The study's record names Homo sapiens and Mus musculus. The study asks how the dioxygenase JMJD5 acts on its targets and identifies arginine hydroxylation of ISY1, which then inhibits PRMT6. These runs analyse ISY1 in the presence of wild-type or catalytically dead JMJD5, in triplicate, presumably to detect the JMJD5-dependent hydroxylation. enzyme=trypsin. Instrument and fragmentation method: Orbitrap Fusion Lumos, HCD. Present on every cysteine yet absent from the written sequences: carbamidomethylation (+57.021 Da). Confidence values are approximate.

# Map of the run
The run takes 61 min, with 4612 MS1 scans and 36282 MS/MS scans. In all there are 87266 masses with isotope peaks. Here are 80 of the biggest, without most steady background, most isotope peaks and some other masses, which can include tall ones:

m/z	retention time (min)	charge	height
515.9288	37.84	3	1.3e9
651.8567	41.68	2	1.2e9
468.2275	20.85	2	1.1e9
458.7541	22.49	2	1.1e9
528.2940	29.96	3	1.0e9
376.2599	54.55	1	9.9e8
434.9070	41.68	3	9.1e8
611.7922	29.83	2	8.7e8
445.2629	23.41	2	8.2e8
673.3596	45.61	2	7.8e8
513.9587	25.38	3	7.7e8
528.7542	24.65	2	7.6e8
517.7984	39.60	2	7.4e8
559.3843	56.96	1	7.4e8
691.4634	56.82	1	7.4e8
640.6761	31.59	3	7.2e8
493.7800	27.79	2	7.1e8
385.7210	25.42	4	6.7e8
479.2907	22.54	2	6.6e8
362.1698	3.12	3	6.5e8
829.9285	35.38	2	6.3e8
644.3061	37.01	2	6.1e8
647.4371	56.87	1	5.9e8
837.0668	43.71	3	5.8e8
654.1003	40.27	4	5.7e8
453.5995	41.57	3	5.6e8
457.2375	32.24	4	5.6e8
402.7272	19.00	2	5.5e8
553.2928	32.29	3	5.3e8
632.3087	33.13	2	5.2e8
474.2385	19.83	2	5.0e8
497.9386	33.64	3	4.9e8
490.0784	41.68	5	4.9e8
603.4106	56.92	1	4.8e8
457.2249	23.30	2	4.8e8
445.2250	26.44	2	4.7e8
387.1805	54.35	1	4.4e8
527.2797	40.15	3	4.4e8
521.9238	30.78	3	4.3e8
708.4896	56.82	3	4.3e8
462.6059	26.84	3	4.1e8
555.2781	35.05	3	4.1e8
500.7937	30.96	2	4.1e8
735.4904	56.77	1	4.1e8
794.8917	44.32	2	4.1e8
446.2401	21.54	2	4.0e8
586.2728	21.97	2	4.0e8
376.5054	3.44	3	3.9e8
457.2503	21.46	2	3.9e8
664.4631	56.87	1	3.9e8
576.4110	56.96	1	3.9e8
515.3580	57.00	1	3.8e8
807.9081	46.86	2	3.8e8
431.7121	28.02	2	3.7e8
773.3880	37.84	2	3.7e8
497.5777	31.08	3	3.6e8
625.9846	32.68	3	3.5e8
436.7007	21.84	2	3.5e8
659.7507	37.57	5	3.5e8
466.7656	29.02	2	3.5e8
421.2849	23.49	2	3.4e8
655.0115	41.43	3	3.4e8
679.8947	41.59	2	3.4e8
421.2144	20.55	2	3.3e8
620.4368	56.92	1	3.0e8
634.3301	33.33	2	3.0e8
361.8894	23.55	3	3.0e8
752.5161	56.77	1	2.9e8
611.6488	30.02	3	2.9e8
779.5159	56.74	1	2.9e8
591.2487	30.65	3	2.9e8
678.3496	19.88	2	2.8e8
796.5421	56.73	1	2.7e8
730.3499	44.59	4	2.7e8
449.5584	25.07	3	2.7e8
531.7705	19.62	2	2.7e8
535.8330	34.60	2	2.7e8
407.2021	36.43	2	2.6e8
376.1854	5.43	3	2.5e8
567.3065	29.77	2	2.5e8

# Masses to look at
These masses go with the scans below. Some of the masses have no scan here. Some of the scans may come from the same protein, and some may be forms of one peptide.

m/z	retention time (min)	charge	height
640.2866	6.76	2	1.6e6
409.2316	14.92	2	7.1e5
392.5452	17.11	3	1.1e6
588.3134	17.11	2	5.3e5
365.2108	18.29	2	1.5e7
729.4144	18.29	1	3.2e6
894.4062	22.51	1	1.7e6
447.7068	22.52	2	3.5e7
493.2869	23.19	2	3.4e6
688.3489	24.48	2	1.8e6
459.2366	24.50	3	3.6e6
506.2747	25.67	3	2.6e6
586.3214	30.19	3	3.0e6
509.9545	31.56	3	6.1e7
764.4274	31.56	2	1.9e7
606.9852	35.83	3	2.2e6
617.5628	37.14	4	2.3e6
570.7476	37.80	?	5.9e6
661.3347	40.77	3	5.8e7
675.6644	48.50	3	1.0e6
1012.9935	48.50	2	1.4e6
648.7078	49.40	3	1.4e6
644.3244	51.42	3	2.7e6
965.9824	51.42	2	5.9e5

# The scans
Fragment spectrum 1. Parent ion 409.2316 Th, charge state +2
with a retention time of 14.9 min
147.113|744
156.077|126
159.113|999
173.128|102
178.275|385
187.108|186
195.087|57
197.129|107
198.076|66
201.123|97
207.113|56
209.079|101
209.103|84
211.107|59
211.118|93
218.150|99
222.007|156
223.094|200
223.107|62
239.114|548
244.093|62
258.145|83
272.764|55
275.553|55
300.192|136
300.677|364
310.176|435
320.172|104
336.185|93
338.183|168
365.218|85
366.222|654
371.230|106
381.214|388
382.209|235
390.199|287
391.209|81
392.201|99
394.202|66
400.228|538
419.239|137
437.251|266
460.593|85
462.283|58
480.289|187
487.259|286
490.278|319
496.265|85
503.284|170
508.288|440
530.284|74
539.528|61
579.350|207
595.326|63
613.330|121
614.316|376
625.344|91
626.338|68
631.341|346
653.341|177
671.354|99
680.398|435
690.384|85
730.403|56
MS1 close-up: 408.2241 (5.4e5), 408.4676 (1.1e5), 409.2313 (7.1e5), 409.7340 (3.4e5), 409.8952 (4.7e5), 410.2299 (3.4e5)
Suggested sequence: HTVVAYK
Reliability: very high, 99%
Could also be: none in contention
Protein: Leucine-zipper-like transcriptional regulator 1 (LZTR1, Q8N653)
Fragment assignments: y1 at 147.11, internal TV-28 at 173.13, internal TV at 201.12, a2 at 211.12, b2 at 239.11, y2 at 310.18, b3-18 at 320.17, b3 at 338.18, y3 at 381.21, p-18^2+ at 400.23, b4-18 at 419.24, b4 at 437.25, b5-18 at 490.28, b5 at 508.29, y5 at 579.35, b6-18 at 653.34, b6 at 671.35, y6 at 680.40
Probable co-eluting peptide: SVLADQGK, charge 2, m/z 409.22; its peaks: b2 at 187.11, b3 at 300.19, b4 at 371.23, b6 at 614.32, y6 at 631.34

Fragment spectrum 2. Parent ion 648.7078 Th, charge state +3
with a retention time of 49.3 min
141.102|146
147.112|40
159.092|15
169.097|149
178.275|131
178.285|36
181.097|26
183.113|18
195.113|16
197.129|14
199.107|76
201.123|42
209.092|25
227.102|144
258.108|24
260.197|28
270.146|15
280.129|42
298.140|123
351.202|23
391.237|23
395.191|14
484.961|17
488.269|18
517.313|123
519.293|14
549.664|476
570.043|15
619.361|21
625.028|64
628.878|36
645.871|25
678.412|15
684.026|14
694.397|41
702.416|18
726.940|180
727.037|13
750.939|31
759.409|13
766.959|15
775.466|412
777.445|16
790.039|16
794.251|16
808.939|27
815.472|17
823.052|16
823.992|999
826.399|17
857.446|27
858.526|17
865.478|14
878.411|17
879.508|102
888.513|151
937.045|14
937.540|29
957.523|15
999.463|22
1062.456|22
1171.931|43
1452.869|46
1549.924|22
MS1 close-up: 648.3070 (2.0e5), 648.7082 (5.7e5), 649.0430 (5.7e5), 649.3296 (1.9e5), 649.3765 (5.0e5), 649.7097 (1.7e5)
Suggested sequence: APEPPPALIVRNAVQMLK
Reliability: very high, 99%
Could also be: none in contention
Protein: 3'-5' RNA helicase YTHDC2 (YTHDC2, Q9H6S0)
Fragment assignments: a2 at 141.10, y1 at 147.11, b2 at 169.10, internal PP at 195.11, internal PE-28 at 199.11, internal PE-18 at 209.09, internal PE at 227.10, y2 at 260.20, a3 at 270.15, b3-18 at 280.13, b3 at 298.14, y3 at 391.24, b4 at 395.19, y4 at 519.29, y15^3+ at 549.66, b12-18^2+ at 619.36, y17^3+ at 625.03, y12^2+ at 678.41, y13^2+ at 726.94, y14-17^2+ at 766.96, y14^2+ at 775.47, b15^2+ at 777.45, y15-17^2+ at 815.47, y15^2+ at 823.99, y16-18^2+ at 879.51, y16^2+ at 888.51, y17^2+ at 937.05, y17^2+ isotope at 937.54, y13 at 1452.87, y14 at 1549.92

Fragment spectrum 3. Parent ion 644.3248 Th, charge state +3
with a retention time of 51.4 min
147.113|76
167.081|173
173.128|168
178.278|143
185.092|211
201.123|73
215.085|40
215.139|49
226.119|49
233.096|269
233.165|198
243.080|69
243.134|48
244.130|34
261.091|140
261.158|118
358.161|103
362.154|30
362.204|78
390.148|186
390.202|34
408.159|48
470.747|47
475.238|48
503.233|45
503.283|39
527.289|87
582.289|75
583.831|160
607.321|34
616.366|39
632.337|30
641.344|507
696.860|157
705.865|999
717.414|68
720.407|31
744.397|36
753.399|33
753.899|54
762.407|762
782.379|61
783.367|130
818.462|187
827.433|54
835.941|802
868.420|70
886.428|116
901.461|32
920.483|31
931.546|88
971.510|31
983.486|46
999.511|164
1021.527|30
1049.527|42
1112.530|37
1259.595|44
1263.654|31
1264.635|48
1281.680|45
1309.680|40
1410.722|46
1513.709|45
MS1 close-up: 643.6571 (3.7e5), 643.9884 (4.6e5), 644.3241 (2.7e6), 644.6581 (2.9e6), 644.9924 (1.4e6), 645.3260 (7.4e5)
Suggested sequence: EMFLEDILRTTGYTNK
Reliability: very high, 99%
Could also be: none in contention
Protein: 3'-5' RNA helicase YTHDC2 (YTHDC2, Q9H6S0)
Fragment assignments: y1 at 147.11, internal LE-28 at 215.14, a2 at 233.10, b2-18 at 243.08, internal LE at 243.13, y2-17 at 244.13, b2 at 261.09, y2 at 261.16, internal LED at 358.16, y3 at 362.20, b3-18 at 390.15, internal FLE at 390.20, b3 at 408.16, y8^2+ at 470.75, b4-18 at 503.23, y9^2+ at 527.29, y5 at 582.29, y10^2+ at 583.83, y11-18^2+ at 632.34, y11^2+ at 641.34, y12-18^2+ at 696.86, y12^2+ at 705.87, y13-18^2+ at 753.40, y13-17^2+ at 753.90, y13^2+ at 762.41, y14-17^2+ at 827.43, y14^2+ at 835.94, y15^2+ at 901.46, y11 at 1281.68, y12 at 1410.72

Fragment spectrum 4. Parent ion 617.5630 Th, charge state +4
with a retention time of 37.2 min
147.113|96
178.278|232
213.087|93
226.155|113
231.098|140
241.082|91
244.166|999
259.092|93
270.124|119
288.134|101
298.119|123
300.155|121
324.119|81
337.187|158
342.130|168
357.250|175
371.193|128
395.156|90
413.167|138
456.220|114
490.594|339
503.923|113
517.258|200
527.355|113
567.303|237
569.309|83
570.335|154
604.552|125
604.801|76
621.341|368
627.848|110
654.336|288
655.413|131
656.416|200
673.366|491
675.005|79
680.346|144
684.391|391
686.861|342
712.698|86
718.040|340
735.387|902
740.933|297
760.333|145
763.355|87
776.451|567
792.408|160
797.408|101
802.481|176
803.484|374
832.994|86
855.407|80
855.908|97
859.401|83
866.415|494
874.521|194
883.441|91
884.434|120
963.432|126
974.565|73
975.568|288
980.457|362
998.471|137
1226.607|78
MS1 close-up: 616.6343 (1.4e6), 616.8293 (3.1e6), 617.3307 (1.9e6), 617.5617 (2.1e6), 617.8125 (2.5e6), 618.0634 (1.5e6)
Suggested sequence: EWLRSPDNPMNQRAVPFNAPK
Reliability: high, 90%
Could also be: none in contention
Protein: Coiled-coil domain-containing protein 124 (CCDC124, Q96CT7)
Fragment assignments: y1 at 147.11, internal PD at 213.09, y2-18 at 226.16, y2 at 244.17, a2 at 288.13, b2-18 at 298.12, y6^2+ at 337.19, internal RSPD at 456.22, y13^3+ at 490.59, b4-18 at 567.30, y11^2+ at 621.34, b5-18 at 654.34, y6 at 673.37, y12^2+ at 686.86, y19^3+ at 718.04, y13^2+ at 735.39, y14^2+ at 792.41, b7-18 at 866.42, b7 at 884.43, b8-18 at 980.46, b8 at 998.47
Probable co-eluting peptide: EETAFQAVIPK, charge 2, m/z 616.83; its peaks: b2 at 259.09, y3 at 357.25, y5 at 527.36, y6 at 655.41, y7 at 802.48, y9 at 974.57

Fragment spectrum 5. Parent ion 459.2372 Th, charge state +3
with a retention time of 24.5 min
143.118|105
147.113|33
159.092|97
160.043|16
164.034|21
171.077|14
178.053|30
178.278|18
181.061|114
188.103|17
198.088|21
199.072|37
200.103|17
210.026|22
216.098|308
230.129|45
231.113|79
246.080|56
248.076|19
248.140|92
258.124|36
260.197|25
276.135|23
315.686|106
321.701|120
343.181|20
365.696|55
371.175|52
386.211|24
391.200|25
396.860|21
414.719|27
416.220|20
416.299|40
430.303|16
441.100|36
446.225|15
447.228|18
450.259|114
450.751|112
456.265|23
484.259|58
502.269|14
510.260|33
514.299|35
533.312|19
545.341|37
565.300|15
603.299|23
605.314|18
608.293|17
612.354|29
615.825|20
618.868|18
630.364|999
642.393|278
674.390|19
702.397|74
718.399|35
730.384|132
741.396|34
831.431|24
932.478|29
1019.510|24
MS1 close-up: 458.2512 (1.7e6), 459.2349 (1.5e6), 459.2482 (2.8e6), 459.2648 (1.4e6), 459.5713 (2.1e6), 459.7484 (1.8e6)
Suggested sequence: GIWSTTPSNERK
Reliability: high, 90%
Could also be: none in contention
Protein: 3'-5' RNA helicase YTHDC2 (YTHDC2, Q9H6S0)
Fragment assignments: a2 at 143.12, y1 at 147.11, imm W at 159.09, y6^2+ at 365.70, y7^2+ at 416.22, y9^2+ at 510.26, y10^2+ at 603.30, y6 at 730.38, y7 at 831.43, y8 at 932.48, y9 at 1019.51

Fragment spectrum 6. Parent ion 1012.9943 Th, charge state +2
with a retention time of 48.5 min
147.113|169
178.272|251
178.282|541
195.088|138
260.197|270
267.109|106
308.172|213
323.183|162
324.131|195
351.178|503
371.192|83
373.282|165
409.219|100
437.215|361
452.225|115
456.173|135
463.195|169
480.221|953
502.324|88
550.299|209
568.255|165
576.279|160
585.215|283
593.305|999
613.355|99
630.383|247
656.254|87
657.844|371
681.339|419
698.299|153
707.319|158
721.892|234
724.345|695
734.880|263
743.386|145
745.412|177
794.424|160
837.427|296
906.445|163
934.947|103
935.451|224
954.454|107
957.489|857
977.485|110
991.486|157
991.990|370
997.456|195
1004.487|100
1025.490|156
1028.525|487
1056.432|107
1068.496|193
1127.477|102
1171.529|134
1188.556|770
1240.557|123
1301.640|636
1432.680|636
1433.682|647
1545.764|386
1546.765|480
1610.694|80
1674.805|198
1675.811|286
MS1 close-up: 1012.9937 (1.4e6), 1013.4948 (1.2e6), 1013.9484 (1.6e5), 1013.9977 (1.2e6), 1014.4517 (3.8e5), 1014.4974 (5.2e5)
Suggested sequence: [Carbamyl]-LGHELMLCAPDDQELLK
Reliability: high, 90%
Could also be: none in contention
Protein: HAUS augmin-like complex subunit 7 (HAUS7, Q99871)
Fragment assignments: y1 at 147.11, internal GH at 195.09, y2 at 260.20, internal HE at 267.11, a3 at 323.18, internal GHE at 324.13, b3 at 351.18, internal QEL at 371.19, y3 at 373.28, internal GHEL at 437.22, a4 at 452.23, internal PDDQ at 456.17, b4 at 480.22, y4 at 502.32, internal PDDQE at 585.22, b5 at 593.31, y5-17 at 613.36, y5 at 630.38, b12^2+ at 698.30, b6 at 724.35, y6 at 745.41, b7 at 837.43, y15^2+ at 906.45, y16^2+ at 934.95, y16^2+ isotope at 935.45, y8 at 957.49, b8 at 997.46, p-17^2+ at 1004.49, y9 at 1028.53, b9 at 1068.50, y10-17 at 1171.53, y10 at 1188.56, y11 at 1301.64, y12 at 1432.68, y12 isotope at 1433.68, y13 at 1545.76, y13 isotope at 1546.77, y14 at 1674.81, y14 isotope at 1675.81

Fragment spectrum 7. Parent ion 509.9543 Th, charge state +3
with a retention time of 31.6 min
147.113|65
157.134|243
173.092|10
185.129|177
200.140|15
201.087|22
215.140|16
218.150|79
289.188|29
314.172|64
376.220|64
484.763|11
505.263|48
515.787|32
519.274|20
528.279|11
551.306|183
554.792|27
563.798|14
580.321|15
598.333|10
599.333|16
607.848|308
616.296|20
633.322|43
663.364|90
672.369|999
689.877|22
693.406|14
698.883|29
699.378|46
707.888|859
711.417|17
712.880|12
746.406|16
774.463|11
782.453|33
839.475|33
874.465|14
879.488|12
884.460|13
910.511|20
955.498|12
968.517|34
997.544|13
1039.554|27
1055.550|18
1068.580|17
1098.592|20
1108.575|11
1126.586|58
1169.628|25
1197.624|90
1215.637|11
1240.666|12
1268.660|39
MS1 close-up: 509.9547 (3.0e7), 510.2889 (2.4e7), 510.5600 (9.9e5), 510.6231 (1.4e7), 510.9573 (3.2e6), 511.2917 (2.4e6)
Suggested sequence: LAELARQLQESAAK
Reliability: very high, 99%
Could also be: none in contention
Protein: HAUS augmin-like complex subunit 7 (HAUS7, Q99871)
Fragment assignments: y1 at 147.11, a2 at 157.13, internal AE-28 at 173.09, b2 at 185.13, y2-18 at 200.14, internal AE at 201.09, y2 at 218.15, y3 at 289.19, b3 at 314.17, y4 at 376.22, y5 at 505.26, y9^2+ at 515.79, y10^2+ at 551.31, y11-17^2+ at 599.33, y11^2+ at 607.85, y6-17 at 616.30, y6 at 633.32, y12-18^2+ at 663.36, y12^2+ at 672.37, y13-18^2+ at 698.88, y13-17^2+ at 699.38, y13^2+ at 707.89, y7 at 746.41, b7 at 782.45, y8 at 874.47

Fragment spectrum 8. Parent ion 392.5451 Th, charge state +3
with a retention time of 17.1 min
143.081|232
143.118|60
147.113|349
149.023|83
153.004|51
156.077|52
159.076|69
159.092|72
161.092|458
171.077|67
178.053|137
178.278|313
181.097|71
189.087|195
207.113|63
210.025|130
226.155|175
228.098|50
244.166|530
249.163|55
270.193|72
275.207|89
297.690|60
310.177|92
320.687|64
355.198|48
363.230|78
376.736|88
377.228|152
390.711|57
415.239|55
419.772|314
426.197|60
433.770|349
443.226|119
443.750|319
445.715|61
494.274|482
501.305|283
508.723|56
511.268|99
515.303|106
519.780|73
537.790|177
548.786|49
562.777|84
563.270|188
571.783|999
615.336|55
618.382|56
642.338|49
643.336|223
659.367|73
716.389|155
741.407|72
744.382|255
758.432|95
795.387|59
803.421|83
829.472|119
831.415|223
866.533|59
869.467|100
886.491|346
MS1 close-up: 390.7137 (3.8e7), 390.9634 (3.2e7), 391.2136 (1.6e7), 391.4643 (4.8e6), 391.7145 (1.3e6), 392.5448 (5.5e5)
Suggested sequence: TSTGAVRMQPK
Reliability: very high, 99%
Could also be: none in contention
Protein: Putative ATP-dependent RNA helicase DHX57 (DHX57, Q6P158)
Fragment assignments: y1 at 147.11, a2 at 161.09, b2-18 at 171.08, b2 at 189.09, y2-18 at 226.16, y2 at 244.17, y3-17 at 355.20, y7^2+ at 415.24, y8^2+ at 443.75, y9^2+ at 494.27, y10^2+ at 537.79, y5-17 at 642.34, y5 at 659.37, y6-17 at 741.41, y6 at 758.43, y7 at 829.47, y8-17 at 869.47, y8 at 886.49

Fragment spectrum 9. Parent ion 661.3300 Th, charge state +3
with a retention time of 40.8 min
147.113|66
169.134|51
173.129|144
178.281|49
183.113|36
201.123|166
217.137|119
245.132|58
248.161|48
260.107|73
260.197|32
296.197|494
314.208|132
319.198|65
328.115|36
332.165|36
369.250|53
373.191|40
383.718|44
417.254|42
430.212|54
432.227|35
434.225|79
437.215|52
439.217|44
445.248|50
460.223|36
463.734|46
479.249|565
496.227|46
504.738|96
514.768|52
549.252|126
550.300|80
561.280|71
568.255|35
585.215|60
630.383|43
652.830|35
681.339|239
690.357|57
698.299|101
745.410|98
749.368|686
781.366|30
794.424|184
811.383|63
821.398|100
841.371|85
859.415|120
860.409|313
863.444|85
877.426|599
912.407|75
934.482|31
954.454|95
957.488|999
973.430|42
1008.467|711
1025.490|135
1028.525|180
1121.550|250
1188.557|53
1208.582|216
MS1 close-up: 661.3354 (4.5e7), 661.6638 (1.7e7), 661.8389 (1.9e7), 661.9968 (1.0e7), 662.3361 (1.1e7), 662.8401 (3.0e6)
Against scan 6, the neutral mass is about 43.01 Da lighter. Recurring here: scan 6's y1, y2, y5, y6, y8, y9 and y10. Moved by the same mass: that scan's b4 to 437.22, b5 to 550.30, b6 to 681.34, b7 to 794.42, b8 to 954.45.
Suggested sequence: LGHELMLCAPDDQELLK
Reliability: very high, 99%
Could also be: none in contention
Protein: HAUS augmin-like complex subunit 7 (HAUS7, Q99871)
Fragment assignments: y1 at 147.11, y2 at 260.20, internal PDD at 328.12, b6-18^2+ at 332.17, b4 at 437.22, y8^2+ at 479.25, y9^2+ at 514.77, b5 at 550.30, internal PDDQE at 585.22, y5 at 630.38, b6 at 681.34, internal PDDQEL at 698.30, y6 at 745.41, b7 at 794.42, b8 at 954.45, y8 at 957.49, b9 at 1025.49, y9 at 1028.53, y10 at 1188.56
Probable co-eluting peptide: LSLMQSLDDATK, charge 2, m/z 661.34; its peaks: b2 at 201.12, y2 at 248.16, b3 at 314.21, y3 at 319.20, y4 at 434.23, b4 at 445.25, y5 at 549.25, y7 at 749.37, y8 at 877.43, y9 at 1008.47, y10 at 1121.55, y11 at 1208.58

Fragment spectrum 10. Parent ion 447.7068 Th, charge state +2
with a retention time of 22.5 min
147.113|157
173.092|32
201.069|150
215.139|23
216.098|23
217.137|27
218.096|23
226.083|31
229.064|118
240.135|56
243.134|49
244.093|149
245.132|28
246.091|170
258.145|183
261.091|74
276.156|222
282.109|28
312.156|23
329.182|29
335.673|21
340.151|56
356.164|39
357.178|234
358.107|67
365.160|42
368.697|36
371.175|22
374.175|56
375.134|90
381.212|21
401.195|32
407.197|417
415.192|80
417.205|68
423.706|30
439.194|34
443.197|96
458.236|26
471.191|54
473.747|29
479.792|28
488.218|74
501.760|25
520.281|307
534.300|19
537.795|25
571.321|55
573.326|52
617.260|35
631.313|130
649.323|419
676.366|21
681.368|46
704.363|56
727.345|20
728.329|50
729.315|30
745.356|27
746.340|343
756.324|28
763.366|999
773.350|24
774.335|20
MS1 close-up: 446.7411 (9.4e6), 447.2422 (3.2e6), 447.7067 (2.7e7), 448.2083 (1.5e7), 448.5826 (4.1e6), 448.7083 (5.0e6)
Suggested sequence: MNELMEK
Reliability: very high, 99%
Could also be: none in contention
Protein: HAUS augmin-like complex subunit 7 (HAUS7, Q99871)
Fragment assignments: y1 at 147.11, internal EL-28 at 215.14, internal NE-28 at 216.10, internal LM-28 at 217.14, a2 at 218.10, internal NE-18 at 226.08, b2-17 at 229.06, internal EL at 243.13, internal NE at 244.09, internal LM at 245.13, b2 at 246.09, y2-18 at 258.15, internal ME at 261.09, y2 at 276.16, internal ELM-18 at 356.16, internal NEL at 357.18, b3-17 at 358.11, internal ELM at 374.18, b3 at 375.13, y3 at 407.20, p-17^2+ at 439.19, b4-17 at 471.19, b4 at 488.22, y4 at 520.28, y5-18 at 631.31, y5 at 649.32, y6-18 at 745.36, y6-17 at 746.34, y6 at 763.37

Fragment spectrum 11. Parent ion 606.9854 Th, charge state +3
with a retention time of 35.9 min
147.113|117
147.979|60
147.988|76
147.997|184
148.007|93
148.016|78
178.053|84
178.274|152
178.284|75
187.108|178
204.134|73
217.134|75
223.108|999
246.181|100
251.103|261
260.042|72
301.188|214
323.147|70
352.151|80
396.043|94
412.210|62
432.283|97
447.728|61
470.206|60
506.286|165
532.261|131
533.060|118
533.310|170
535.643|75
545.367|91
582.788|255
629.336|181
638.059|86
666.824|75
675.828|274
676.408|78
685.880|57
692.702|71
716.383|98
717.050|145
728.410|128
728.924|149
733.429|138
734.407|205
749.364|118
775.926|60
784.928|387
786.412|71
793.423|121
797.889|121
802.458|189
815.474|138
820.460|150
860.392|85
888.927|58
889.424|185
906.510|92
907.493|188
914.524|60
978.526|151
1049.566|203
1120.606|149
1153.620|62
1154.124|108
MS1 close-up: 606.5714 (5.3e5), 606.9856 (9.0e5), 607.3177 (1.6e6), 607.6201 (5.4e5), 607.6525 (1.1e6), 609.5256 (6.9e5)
Suggested sequence: SYTPLHAAASSGMISVVK
Reliability: very high, 99%
Could also be: none in contention
Protein: Serine/threonine-protein phosphatase 6 regulatory ankyrin repeat subunit A (ANKRD28, O15084)
Fragment assignments: y1 at 147.11, internal SV at 187.11, a2 at 223.11, y2 at 246.18, b2 at 251.10, b3 at 352.15, b8-18^2+ at 412.21, y4 at 432.28, b9-18^2+ at 447.73, y5 at 545.37, y13^2+ at 629.34, y6 at 676.41, y14^2+ at 685.88, y7 at 733.43, y15^2+ at 734.41, y16-18^2+ at 775.93, y16^2+ at 784.93, y8-18 at 802.46, y8 at 820.46, y9 at 907.49, y10 at 978.53, y11 at 1049.57, y12 at 1120.61

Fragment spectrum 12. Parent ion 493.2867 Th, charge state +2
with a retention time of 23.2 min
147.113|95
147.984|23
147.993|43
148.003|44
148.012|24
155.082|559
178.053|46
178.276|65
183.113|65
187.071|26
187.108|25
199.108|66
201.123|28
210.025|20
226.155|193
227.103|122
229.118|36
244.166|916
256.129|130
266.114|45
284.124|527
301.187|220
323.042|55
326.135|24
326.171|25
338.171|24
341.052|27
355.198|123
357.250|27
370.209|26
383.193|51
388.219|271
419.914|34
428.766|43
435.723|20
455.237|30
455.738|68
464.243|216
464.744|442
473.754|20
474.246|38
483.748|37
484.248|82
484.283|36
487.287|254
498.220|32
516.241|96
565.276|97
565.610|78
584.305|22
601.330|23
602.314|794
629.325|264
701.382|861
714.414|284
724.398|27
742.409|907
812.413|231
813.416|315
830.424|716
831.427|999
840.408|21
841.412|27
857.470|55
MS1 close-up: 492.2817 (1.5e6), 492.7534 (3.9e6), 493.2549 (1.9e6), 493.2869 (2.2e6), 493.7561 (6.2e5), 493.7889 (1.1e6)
Suggested sequence: ERTELLPK
Reliability: high, 95%
Could also be: none in contention
Protein: 3'-5' RNA helicase YTHDC2 (YTHDC2, Q9H6S0)
Fragment assignments: y1 at 147.11, y2-18 at 226.16, y2 at 244.17, y3 at 357.25, y7^2+ at 428.77, p-18^2+ at 484.28, b4 at 516.24, a5 at 601.33, b5 at 629.33, a6 at 714.41, b6-18 at 724.40, b6 at 742.41
Probable co-eluting peptide: GPEVDVSGPK, charge 2, m/z 492.75; its peaks: b2 at 155.08, b3 at 284.12, y3 at 301.19, b4 at 383.19, y4 at 388.22, y5 at 487.29, b5 at 498.22, y6 at 602.31, y7 at 701.38, y8 at 830.42

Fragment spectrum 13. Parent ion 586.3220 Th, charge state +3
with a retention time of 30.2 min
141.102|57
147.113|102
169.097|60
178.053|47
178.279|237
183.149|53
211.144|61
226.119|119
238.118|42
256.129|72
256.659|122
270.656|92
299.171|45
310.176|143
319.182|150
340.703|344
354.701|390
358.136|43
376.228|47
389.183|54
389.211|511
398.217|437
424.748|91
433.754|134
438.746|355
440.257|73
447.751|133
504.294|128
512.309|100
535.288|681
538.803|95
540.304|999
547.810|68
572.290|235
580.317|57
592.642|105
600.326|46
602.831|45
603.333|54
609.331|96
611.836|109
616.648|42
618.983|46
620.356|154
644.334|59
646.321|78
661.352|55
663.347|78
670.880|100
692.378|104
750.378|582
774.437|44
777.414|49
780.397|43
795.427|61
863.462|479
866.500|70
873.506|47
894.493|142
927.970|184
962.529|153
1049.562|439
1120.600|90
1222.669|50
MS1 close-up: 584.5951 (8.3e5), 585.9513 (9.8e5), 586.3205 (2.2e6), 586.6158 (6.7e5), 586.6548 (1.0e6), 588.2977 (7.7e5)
Suggested sequence: VRFHPASVLSQPQYK
Reliability: very high, 99%
Could also be: none in contention
Protein: 3'-5' RNA helicase YTHDC2 (YTHDC2, Q9H6S0)
Fragment assignments: internal PA-28 at 141.10, y1 at 147.11, internal PA at 169.10, internal QP at 226.12, internal PAS-18 at 238.12, internal PAS at 256.13, b4^2+ at 270.66, y2 at 310.18, b5^2+ at 319.18, b6^2+ at 354.70, internal PQY at 389.18, b7-18^2+ at 389.21, b7^2+ at 398.22, b8-18^2+ at 438.75, b8^2+ at 447.75, b9^2+ at 504.29, a4 at 512.31, y4 at 535.29, b10-18^2+ at 538.80, b4 at 540.30, b10^2+ at 547.81, p-18^3+ at 580.32, y11-18^2+ at 600.33, b11-18^2+ at 602.83, b11-18^2+ isotope at 603.33, y11^2+ at 609.33, b11^2+ at 611.84, y5-17 at 646.32, y5 at 663.35, y6 at 750.38, b7-18 at 777.41, b7 at 795.43, y7 at 863.46, a8 at 866.50, b8 at 894.49, y8 at 962.53, y9 at 1049.56, y10 at 1120.60, b11 at 1222.67

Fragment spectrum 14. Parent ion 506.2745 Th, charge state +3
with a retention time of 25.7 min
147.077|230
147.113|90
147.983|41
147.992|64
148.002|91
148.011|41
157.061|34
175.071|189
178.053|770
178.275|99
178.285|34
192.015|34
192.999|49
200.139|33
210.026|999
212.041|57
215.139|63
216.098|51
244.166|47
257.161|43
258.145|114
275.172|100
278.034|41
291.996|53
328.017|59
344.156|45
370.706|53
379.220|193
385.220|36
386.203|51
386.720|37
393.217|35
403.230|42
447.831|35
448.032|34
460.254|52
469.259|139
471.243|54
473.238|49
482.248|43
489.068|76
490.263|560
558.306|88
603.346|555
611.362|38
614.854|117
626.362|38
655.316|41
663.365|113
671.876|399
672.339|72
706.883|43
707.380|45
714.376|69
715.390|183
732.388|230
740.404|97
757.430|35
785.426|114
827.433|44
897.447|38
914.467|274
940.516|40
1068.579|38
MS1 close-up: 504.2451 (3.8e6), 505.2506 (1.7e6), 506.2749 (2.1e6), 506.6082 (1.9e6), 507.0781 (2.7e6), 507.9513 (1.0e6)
Suggested sequence: SSNLRNLEISQQK
Reliability: very high, 99%
Could also be: none in contention
Protein: 3'-5' RNA helicase YTHDC2 (YTHDC2, Q9H6S0)
Fragment assignments: a2 at 147.08, y1 at 147.11, b2-18 at 157.06, b2 at 175.07, internal SQ at 216.10, y2-18 at 257.16, y2-17 at 258.15, y2 at 275.17, internal SQQ at 344.16, y3-18 at 385.22, y3-17 at 386.20, b7^2+ at 393.22, y3 at 403.23, y4-17 at 473.24, y4 at 490.26, y5 at 603.35, y10^2+ at 614.85, b6-17 at 655.32, y11-17^2+ at 663.37, y11^2+ at 671.88, b6 at 672.34, y12-17^2+ at 706.88, y12-17^2+ isotope at 707.38, y6-18 at 714.38, y12^2+ at 715.39, y6 at 732.39, a7 at 757.43, b7 at 785.43, b8-17 at 897.45, b8 at 914.47

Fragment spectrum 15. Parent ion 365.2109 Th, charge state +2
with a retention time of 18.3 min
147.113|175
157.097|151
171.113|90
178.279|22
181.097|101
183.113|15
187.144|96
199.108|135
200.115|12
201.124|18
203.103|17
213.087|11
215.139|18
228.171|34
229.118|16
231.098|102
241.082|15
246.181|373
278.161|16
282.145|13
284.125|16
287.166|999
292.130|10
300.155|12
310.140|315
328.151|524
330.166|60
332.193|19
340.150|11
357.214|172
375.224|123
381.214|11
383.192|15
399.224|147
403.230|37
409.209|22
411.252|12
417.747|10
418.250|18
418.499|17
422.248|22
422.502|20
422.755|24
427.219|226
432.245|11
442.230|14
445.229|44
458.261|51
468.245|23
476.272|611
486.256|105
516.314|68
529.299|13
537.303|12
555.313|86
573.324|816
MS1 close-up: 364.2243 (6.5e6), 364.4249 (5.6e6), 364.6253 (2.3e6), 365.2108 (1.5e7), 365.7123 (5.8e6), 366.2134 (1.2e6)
Suggested sequence: GVPTEVK
Reliability: high, 95%
Could also be: none in contention
Protein: HAUS augmin-like complex subunit 7 (HAUS7, Q99871)
Fragment assignments: y1 at 147.11, b2 at 157.10, internal PT-28 at 171.11, internal PT-18 at 181.10, internal PT at 199.11, internal EV-28 at 201.12, internal TE-28 at 203.10, internal TE-18 at 213.09, y2-18 at 228.17, internal EV at 229.12, internal TE at 231.10, y2 at 246.18, y5-18^2+ at 278.16, y5^2+ at 287.17, internal PTE-18 at 310.14, internal PTE at 328.15, internal TEV at 330.17, y3-18 at 357.21, y3 at 375.22, internal VPTE at 427.22, y4-18 at 458.26, y4 at 476.27, y5-18 at 555.31, y5 at 573.32

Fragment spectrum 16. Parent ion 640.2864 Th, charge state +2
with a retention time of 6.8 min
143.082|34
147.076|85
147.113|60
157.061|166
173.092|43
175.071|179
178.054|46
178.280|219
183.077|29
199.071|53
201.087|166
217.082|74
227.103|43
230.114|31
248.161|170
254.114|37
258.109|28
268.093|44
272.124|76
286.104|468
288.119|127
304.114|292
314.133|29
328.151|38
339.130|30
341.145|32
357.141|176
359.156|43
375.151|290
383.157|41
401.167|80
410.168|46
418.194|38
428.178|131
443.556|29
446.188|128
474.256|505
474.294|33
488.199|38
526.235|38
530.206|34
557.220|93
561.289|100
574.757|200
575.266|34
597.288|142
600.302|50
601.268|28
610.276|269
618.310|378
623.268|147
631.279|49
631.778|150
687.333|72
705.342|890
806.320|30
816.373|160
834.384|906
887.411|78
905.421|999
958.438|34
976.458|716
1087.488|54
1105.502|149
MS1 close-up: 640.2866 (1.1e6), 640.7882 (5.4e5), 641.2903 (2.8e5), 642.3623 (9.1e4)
Suggested sequence: unassigned

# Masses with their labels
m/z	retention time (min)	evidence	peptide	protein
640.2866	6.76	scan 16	unlabelled	-
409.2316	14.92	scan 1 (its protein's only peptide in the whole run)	HTVVAYK	LZTR1 (rests on one peptide)
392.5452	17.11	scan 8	TSTGAVRMQPK	DHX57
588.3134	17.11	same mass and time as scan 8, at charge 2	TSTGAVRMQPK	DHX57
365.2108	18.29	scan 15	GVPTEVK	HAUS7
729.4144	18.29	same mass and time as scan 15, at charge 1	GVPTEVK	HAUS7
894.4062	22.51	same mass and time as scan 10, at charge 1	MNELMEK	HAUS7
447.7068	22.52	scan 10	MNELMEK	HAUS7
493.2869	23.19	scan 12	ERTELLPK	YTHDC2
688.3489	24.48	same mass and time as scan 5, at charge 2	GIWSTTPSNERK	YTHDC2
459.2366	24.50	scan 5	GIWSTTPSNERK	YTHDC2
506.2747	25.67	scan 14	SSNLRNLEISQQK	YTHDC2
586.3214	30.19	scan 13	VRFHPASVLSQPQYK	YTHDC2
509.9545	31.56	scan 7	LAELARQLQESAAK	HAUS7
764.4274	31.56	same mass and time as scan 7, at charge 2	LAELARQLQESAAK	HAUS7
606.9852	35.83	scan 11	SYTPLHAAASSGMISVVK	ANKRD28
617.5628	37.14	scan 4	EWLRSPDNPMNQRAVPFNAPK	CCDC124
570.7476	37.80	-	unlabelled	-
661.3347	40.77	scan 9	LGHELMLCAPDDQELLK	HAUS7
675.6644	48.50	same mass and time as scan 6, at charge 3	[Carbamyl]-LGHELMLCAPDDQELLK	HAUS7
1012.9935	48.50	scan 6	[Carbamyl]-LGHELMLCAPDDQELLK	HAUS7
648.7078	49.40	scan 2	APEPPPALIVRNAVQMLK	YTHDC2
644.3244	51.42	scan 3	EMFLEDILRTTGYTNK	YTHDC2
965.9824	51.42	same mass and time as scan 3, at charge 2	EMFLEDILRTTGYTNK	YTHDC2

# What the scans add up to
- Scans 2, 3, 5, 12, 13 and 14: 6 peptides of 3'-5' RNA helicase YTHDC2 (YTHDC2, Q9H6S0). These scans cover residues 140-147, 377-392, 797-814, 1001-1015 and 1295-1319 of its 1430 residues.
- Scans 6, 7, 9, 10 and 15: 4 peptides of HAUS augmin-like complex subunit 7 (HAUS7, Q99871). These scans cover residues 89-95, 102-118, 215-228 and 352-358 of its 358 residues.